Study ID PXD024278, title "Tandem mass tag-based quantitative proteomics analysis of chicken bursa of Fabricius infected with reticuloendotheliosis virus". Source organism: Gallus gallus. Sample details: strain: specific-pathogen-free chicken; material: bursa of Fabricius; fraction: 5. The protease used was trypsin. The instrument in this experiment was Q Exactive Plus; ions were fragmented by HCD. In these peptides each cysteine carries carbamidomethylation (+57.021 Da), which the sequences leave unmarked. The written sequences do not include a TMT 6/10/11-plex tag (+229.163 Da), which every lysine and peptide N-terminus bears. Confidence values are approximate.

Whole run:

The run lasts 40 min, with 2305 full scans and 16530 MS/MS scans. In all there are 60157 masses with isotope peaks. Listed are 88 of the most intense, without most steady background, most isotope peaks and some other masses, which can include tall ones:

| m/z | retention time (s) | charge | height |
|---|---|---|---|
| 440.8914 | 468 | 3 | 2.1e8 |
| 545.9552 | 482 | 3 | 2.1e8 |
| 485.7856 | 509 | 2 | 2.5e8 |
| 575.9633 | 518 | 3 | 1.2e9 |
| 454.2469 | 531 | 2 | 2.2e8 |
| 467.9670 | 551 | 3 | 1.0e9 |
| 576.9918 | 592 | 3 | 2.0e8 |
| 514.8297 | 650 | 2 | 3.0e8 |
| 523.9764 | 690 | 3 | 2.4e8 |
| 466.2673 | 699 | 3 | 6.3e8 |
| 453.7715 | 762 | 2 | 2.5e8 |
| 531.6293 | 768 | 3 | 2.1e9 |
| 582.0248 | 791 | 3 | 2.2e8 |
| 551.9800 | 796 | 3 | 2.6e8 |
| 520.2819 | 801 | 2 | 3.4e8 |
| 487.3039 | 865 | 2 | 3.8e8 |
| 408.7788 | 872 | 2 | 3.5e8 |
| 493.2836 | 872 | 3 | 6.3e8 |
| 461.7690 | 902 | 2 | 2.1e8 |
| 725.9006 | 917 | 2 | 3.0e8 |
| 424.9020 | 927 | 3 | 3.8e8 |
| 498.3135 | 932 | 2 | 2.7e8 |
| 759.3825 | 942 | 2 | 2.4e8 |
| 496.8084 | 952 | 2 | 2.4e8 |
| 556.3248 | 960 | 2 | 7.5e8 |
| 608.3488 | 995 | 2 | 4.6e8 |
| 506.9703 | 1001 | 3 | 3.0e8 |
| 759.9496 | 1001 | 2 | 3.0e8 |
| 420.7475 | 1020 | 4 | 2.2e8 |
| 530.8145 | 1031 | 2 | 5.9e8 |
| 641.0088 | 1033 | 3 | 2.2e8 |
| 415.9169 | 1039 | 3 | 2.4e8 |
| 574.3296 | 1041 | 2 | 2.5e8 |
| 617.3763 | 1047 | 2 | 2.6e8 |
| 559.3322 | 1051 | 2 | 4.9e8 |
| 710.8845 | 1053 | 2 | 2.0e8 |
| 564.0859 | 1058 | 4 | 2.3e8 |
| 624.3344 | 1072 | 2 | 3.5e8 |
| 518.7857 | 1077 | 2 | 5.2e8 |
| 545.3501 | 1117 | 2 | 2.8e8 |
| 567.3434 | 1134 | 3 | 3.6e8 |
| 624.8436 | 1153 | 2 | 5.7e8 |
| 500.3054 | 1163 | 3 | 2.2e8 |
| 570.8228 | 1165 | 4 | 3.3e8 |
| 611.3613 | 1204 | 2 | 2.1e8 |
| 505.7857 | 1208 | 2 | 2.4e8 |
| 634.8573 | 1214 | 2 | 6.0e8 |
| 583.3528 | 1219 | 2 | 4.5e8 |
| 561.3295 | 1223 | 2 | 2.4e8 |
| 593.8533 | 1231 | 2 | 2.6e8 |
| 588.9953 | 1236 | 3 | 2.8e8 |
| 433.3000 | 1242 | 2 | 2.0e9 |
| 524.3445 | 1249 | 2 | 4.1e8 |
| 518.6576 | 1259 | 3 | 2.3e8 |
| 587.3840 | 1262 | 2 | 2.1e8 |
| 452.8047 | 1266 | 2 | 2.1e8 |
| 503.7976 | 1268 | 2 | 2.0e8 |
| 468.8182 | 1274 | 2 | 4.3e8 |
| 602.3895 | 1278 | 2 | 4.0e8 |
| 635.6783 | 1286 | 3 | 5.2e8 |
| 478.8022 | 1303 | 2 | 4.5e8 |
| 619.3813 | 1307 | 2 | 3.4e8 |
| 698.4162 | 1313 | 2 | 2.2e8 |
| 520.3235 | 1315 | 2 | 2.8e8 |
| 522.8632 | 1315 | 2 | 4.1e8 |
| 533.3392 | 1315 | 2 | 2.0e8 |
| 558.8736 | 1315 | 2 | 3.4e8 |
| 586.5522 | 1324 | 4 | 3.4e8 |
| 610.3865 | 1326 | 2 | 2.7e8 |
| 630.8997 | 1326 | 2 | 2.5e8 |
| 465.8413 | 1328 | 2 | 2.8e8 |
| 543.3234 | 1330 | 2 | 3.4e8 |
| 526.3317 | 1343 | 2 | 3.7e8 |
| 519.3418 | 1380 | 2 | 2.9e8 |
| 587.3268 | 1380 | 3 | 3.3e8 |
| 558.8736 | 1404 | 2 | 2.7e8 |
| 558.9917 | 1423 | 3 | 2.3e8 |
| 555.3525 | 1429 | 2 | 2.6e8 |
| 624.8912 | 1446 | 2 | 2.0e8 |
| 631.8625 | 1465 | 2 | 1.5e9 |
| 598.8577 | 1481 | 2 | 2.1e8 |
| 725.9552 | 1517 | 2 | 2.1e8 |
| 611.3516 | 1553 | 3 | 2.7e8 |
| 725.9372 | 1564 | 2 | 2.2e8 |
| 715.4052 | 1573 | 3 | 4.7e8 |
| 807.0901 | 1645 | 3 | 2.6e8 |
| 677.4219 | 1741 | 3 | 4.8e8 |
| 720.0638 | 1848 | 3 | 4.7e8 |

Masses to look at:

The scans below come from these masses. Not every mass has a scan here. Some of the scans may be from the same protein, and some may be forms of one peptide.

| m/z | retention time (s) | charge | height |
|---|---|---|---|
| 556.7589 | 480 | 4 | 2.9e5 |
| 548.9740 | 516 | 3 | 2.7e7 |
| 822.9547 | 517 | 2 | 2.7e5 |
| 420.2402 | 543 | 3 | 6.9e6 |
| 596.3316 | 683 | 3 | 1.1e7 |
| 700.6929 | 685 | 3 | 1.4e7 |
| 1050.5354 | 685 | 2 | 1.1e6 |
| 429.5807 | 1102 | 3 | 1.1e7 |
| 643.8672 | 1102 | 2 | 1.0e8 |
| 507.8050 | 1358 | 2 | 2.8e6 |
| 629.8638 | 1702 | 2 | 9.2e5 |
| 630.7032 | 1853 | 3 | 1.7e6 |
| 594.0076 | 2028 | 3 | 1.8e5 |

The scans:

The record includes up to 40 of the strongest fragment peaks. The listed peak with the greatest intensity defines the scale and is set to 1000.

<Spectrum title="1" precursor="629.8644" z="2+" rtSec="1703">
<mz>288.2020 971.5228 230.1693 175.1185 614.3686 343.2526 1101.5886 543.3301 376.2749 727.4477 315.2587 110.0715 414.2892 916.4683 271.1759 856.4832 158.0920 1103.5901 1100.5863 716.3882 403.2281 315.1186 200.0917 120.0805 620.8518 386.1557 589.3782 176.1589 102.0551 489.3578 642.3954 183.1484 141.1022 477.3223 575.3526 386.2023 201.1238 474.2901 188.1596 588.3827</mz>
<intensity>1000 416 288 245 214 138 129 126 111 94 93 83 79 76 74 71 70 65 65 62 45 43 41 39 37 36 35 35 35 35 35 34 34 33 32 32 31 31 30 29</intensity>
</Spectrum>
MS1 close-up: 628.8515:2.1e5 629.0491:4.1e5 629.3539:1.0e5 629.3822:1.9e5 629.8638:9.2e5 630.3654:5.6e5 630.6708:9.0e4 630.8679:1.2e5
Peak annotations: imm. E at 102.0551; y1-NH3 at 158.0920; y1 at 175.1185; intact tag at 230.1693; y2-NH3 at 271.1759; y2 at 288.2020; a1 at 315.2587; b1 at 343.2526; y3-NH3 at 386.2023; y3 at 403.2281; b2 at 414.2892; b3 at 543.3301; b4 at 614.3686; precursor-H2O^2 at 620.8518; y6 at 716.3882; b5 at 727.4477; b6 at 856.4832; y8 at 916.4683; b7 at 971.5228
Call: LAEALQ(deam)DLR 0.99
From: Lamin-A (LMNA, P13648)

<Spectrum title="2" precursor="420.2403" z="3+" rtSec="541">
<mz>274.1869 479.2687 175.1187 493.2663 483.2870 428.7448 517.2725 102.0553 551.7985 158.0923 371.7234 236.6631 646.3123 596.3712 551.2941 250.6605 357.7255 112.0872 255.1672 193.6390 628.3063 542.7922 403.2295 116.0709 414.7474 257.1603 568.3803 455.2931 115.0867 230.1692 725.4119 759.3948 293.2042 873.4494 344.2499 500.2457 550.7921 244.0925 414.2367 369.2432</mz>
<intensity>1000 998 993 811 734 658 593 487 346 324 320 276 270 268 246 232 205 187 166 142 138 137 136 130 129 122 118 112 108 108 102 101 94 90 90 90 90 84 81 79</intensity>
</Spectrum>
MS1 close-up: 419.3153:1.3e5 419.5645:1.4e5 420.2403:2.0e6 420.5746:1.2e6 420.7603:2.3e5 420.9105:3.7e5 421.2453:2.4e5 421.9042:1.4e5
Peak annotations: imm. E at 102.0553; imm. R-NH3 at 112.0872; y1-NH3 at 158.0923; y1 at 175.1187; b1^2 at 193.6390; intact tag at 230.1692; int EN at 244.0925; b2^2 at 250.6605; y2-NH3 at 257.1603; y2 at 274.1869; b4^2 at 371.7234; y3 at 403.2295; precursor-H2O^3 at 414.2367; b5^2 at 428.7448; b2-NH3 at 483.2870; b6^2 at 493.2663; y4-NH3 at 500.2457; y4 at 517.2725; b3-NH3 at 596.3712; y5-H2O at 628.3063; y5 at 646.3123; b4-NH3 at 725.4119; y6 at 759.3948; y7 at 873.4494
Call: RNLENEVR 0.99
From: Lamin-A (LMNA, P13648)

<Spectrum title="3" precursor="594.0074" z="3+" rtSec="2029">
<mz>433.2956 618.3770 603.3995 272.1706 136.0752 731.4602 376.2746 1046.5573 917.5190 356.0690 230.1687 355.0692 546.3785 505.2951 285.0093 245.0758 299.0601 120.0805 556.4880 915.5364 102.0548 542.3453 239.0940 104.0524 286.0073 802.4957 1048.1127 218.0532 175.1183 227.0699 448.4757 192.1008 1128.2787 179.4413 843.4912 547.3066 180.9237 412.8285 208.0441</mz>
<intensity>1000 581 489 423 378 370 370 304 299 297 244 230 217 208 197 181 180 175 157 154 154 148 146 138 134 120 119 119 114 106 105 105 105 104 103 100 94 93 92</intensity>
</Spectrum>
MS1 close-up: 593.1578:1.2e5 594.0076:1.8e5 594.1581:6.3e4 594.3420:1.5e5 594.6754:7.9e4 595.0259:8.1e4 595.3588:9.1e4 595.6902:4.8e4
Peak annotations: imm. E at 102.0548; imm. M at 104.0524; imm. F at 120.0805; intact tag at 230.1687; int DE at 245.0758; y1 at 376.2746; y2 at 433.2956; b3 at 505.2951; y3 at 546.3785; y4 at 603.3995; b4 at 618.3770; b5 at 731.4602; b6 at 802.4957; b7 at 917.5190; b8 at 1046.5573
Call: FGAILADEMGLGK 0.99
From: DNA repair and recombination protein RAD54B (RAD54B, Q9DG67)

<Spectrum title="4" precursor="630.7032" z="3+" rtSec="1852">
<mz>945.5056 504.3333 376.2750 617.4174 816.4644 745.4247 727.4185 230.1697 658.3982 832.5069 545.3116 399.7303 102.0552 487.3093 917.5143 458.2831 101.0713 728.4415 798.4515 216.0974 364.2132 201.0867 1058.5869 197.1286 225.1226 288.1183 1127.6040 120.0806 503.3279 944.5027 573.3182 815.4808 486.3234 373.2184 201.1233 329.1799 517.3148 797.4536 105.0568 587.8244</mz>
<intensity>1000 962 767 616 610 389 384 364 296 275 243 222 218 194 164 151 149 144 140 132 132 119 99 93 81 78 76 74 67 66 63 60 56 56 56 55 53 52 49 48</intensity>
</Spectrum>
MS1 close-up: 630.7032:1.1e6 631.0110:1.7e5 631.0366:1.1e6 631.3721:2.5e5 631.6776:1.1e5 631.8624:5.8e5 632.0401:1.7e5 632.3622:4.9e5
Peak annotations: imm. Q at 101.0713; imm. E at 102.0552; int AE at 201.0867; int SL at 201.1233; int SQ at 216.0974; intact tag at 230.1697; int SAE at 288.1183; int LSQ at 329.1799; y1 at 376.2750; b2 at 458.2831; y2-H2O at 486.3234; y2-NH3 at 487.3093; y2 at 504.3333; a3 at 517.3148; b3 at 545.3116; y3 at 617.4174; b4 at 658.3982; b5-H2O at 727.4185; y4-NH3 at 728.4415; b5 at 745.4247; b6-H2O at 798.4515; y5-NH3 at 815.4808; b6 at 816.4644; y5 at 832.5069; a7 at 917.5143; b7 at 945.5056; b8 at 1058.5869; b9-H2O at 1127.6040
Call: IDSLSAELSQLQK 0.99
From: Lamin-A (LMNA, P13648)

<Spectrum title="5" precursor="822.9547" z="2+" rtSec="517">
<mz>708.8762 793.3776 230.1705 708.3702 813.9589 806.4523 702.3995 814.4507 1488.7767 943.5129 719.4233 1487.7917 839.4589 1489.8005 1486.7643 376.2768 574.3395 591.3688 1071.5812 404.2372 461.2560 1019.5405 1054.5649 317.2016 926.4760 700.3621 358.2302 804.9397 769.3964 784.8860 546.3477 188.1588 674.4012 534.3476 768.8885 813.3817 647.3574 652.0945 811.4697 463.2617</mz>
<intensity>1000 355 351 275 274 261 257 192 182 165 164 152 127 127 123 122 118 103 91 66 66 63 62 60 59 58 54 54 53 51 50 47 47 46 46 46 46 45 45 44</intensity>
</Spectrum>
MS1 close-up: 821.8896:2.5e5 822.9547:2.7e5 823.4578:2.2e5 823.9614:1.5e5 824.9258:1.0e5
Peak annotations: intact tag at 230.1705; b1 at 317.2016; y1 at 376.2768; b2 at 404.2372; b3 at 461.2560; y8-H2O^2 at 463.2617; y3 at 534.3476; a4 at 546.3477; b4 at 574.3395; y4 at 591.3688; a5 at 674.4012; b5 at 702.3995; y6 at 719.4233; y7 at 806.4523; precursor-H2O^2 at 813.9589; precursor-NH3^2 at 814.4507; b6 at 839.4589; b7 at 926.4760; y8 at 943.5129; b9 at 1054.5649; y9 at 1071.5812
Call: SSGLQHSGAGSAK 0.99
From: Lamin-A (LMNA, P13648)

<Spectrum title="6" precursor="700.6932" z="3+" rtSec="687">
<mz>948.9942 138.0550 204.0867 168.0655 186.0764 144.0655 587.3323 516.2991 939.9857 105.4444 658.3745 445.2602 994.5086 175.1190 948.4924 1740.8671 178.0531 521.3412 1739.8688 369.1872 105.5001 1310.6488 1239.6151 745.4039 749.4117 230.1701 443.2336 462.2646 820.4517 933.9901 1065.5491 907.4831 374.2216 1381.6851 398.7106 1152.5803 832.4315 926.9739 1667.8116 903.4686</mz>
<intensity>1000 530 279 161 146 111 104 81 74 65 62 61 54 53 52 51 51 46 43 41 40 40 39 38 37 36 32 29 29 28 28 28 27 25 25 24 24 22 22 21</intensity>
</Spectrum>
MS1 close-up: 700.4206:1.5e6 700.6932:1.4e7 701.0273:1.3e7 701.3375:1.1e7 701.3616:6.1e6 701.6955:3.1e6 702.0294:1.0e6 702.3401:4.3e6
Peak annotations: HexNAc fragment oxonium at 138.0550; HexNAc fragment oxonium at 144.0655; HexNAc-2H2O oxonium at 168.0655; y1 at 175.1190; HexNAc-H2O oxonium at 186.0764; HexNAc oxonium at 204.0867; intact tag at 230.1701; b2 at 374.2216; b3 at 445.2602; y4 at 462.2646; b4 at 516.2991; b5 at 587.3323; b6 at 658.3745; b7 at 745.4039; y7 at 749.4117; y8 at 820.4517; b8 at 832.4315; b9 at 903.4686; y9 at 907.4831; Y0^2 at 948.9942; y10 at 994.5086; y11 at 1065.5491; y12 at 1152.5803; y13 at 1239.6151; y14 at 1310.6488; y15 at 1381.6851
Call: GSAAAASSASSASTVTVSR and O-linked sugar of composition HexNAc1 (+203.079 Da), position not fixed by the fragments 0.90
From: Lamin-A (LMNA, P13648)

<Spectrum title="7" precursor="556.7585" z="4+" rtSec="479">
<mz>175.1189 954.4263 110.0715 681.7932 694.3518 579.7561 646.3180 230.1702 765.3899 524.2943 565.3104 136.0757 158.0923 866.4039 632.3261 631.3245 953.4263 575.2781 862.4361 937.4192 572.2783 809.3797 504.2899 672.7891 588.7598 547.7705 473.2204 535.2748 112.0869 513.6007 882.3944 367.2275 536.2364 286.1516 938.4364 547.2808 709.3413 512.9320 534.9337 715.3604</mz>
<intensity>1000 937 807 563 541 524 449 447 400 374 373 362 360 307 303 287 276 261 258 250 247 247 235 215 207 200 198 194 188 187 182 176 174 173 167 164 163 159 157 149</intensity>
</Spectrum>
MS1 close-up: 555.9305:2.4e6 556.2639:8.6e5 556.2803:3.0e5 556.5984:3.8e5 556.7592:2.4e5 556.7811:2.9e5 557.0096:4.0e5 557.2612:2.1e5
Peak annotations: imm. H at 110.0715; imm. R-NH3 at 112.0869; imm. Y at 136.0757; y1-NH3 at 158.0923; y1 at 175.1189; intact tag at 230.1702; b1 at 367.2275; b6^2 at 473.2204; b2 at 504.2899; b8-H2O^2 at 536.2364; y4 at 565.3104; b9-H2O^2 at 579.7561; b9^2 at 588.7598; b11-H2O^2 at 672.7891; b11^2 at 681.7932; y5 at 694.3518; y6 at 765.3899; y7 at 862.4361
Call: HHHSGCSGSADPAEYNLR 0.99
From: Lamin-A (LMNA, P13648)

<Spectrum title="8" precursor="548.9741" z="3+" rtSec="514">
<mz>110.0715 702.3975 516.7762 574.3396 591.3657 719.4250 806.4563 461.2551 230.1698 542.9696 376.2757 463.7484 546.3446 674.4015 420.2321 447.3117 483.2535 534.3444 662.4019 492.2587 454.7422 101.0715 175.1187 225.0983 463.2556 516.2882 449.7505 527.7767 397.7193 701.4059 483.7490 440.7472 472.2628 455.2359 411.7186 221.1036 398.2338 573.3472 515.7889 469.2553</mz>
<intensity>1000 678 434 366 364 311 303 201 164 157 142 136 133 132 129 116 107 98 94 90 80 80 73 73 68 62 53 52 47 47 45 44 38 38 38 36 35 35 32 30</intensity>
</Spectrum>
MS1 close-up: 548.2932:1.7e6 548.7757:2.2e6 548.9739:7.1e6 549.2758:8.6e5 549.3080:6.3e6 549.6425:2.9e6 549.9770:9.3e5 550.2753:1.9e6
Same neutral mass as scan 5, in a different charge state and at about the same time. The peaks in common include scan 5's b3, b4, b5, y1, y3, y4, y6 and y7.
Peak annotations: imm. Q at 101.0715; imm. H at 110.0715; int HS at 225.0983; intact tag at 230.1698; y1 at 376.2757; b6-NH3^2 at 411.7186; b6^2 at 420.2321; y2 at 447.3117; b7-H2O^2 at 454.7422; b7-NH3^2 at 455.2359; b3 at 461.2551; y8-H2O^2 at 463.2556; b7^2 at 463.7484; y8^2 at 472.2628; b8-H2O^2 at 483.2535; b8-NH3^2 at 483.7490; b8^2 at 492.2587; b9^2 at 527.7767; y3 at 534.3444; precursor-H2O^3 at 542.9696; a4 at 546.3446; b4 at 574.3396; y4 at 591.3657; y5 at 662.4019; a5 at 674.4015; b5 at 702.3975; y6 at 719.4250; y7 at 806.4563
Call: SSGLQHSGAGSAK 0.99
From: Lamin-A (LMNA, P13648)

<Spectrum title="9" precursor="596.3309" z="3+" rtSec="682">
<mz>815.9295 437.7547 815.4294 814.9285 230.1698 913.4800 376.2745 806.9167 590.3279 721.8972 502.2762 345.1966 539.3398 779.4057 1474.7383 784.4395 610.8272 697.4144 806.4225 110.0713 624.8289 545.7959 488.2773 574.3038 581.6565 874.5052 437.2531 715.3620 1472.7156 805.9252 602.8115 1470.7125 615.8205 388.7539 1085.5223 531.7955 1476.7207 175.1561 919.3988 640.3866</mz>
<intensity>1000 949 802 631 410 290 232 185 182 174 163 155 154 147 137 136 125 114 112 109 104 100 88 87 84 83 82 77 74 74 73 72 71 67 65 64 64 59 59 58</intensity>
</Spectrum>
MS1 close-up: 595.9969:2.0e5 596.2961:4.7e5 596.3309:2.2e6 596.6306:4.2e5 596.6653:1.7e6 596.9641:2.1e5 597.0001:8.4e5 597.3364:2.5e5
Peak annotations: intact tag at 230.1698; b1 at 345.1966; y1 at 376.2745; b4^2 at 437.7547; b5^2 at 502.2762; y2 at 539.3398; b6^2 at 545.7959; b7^2 at 574.3038; precursor-H2O^3 at 590.3279; b8-H2O^2 at 615.8205; b8^2 at 624.8289; y3 at 640.3866; y4 at 697.4144; y9^2 at 721.8972; y5 at 784.4395; b4 at 874.5052; y6 at 913.4800; y8 at 1085.5223
Call: DKGDESGTYK 0.99
From: CR032 protein (C18orf32, A0A8V0YA13)

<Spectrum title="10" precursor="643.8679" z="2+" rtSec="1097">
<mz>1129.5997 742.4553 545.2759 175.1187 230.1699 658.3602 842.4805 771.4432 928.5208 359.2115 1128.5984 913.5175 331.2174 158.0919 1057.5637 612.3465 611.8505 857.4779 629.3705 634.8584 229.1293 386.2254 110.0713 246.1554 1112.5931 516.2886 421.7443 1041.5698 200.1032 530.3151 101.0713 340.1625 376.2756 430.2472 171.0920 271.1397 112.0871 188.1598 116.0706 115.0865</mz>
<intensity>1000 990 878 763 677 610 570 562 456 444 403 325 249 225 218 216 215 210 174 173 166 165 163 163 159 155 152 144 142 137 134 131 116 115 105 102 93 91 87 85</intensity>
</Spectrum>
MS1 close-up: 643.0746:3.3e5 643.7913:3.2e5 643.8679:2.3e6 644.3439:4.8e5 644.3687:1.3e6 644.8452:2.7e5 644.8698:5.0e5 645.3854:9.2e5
Peak annotations: imm. Q at 101.0713; imm. R-NH3 at 112.0871; y1-NH3 at 158.0919; y1 at 175.1187; int AQ at 200.1032; y2-NH3 at 229.1293; intact tag at 230.1699; y2 at 246.1554; int AAQ at 271.1397; a1 at 331.2174; b1 at 359.2115; b2 at 430.2472; y5 at 516.2886; b3 at 545.2759; y6-NH3 at 612.3465; y6 at 629.3705; precursor-H2O^2 at 634.8584; b4 at 658.3602; y7 at 742.4553; b5 at 771.4432; b6 at 842.4805; y8 at 857.4779; b7 at 913.5175; y9 at 928.5208; b8 at 1041.5698
Call: EADLLAAQAR 0.99
From: Lamin-A (LMNA, P13648)

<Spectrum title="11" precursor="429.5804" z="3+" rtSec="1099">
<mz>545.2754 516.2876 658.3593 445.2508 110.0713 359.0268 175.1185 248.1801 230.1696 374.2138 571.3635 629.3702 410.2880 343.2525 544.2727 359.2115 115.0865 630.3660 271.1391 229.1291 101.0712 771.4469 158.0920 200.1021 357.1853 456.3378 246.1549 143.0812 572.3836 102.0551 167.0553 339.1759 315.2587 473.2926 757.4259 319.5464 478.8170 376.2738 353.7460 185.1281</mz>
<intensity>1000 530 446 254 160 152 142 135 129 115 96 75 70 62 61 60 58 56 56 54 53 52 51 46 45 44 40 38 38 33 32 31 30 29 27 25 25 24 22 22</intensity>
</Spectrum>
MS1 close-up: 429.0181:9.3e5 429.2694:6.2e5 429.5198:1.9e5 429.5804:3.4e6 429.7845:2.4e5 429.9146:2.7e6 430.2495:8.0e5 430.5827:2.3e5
Same neutral mass as scan 10, at another charge and at about the same time. Recurring here: scan 10's b1, b3, b4, b5, y1, y2, y5 and y6.
Peak annotations: imm. Q at 101.0712; imm. E at 102.0551; int AA-CO at 115.0865; int AA at 143.0812; y1-NH3 at 158.0920; y1 at 175.1185; int LA at 185.1281; int AQ at 200.1021; y2-NH3 at 229.1291; intact tag at 230.1696; y2 at 246.1549; int AAQ at 271.1391; y3-NH3 at 357.1853; b1 at 359.2115; y3 at 374.2138; y4 at 445.2508; y5 at 516.2876; b3 at 545.2754; y6 at 629.3702; a4 at 630.3660; b4 at 658.3593; b5 at 771.4469
Call: EADLLAAQAR 0.99
From: Lamin-A (LMNA, P13648)

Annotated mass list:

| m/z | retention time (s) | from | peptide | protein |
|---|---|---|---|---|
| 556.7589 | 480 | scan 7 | HHHSGCSGSADPAEYNLR | LMNA |
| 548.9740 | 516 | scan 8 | SSGLQHSGAGSAK | LMNA |
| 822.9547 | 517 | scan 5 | SSGLQHSGAGSAK | LMNA |
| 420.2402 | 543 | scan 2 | RNLENEVR | LMNA |
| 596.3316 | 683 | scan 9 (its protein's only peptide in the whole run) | DKGDESGTYK | C18orf32 (rests on one peptide) |
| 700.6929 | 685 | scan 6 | GSAAAASSASSASTVTVSR with O-linked sugar of composition HexNAc1 (+203.079 Da) (unlocalised) | LMNA |
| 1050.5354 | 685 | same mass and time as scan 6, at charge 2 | GSAAAASSASSASTVTVSR with O-linked sugar of composition HexNAc1 (+203.079 Da); the site is not settled | LMNA |
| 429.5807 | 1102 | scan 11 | EADLLAAQAR | LMNA |
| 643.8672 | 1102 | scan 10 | EADLLAAQAR | LMNA |
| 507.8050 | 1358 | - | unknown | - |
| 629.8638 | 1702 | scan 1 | LAEALQ(deam)DLR | LMNA |
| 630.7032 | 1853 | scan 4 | IDSLSAELSQLQK | LMNA |
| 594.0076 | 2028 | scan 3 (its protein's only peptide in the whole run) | FGAILADEMGLGK | RAD54B (rests on one peptide) |

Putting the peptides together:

- Scans 1, 2, 4, 5, 6, 7, 8, 10 and 11: 7 peptides of Lamin-A (LMNA, P13648). These scans cover residues 123-132, 155-162, 240-248, 298-310, 400-412, 568-585 and 601-619 of its 657 residues.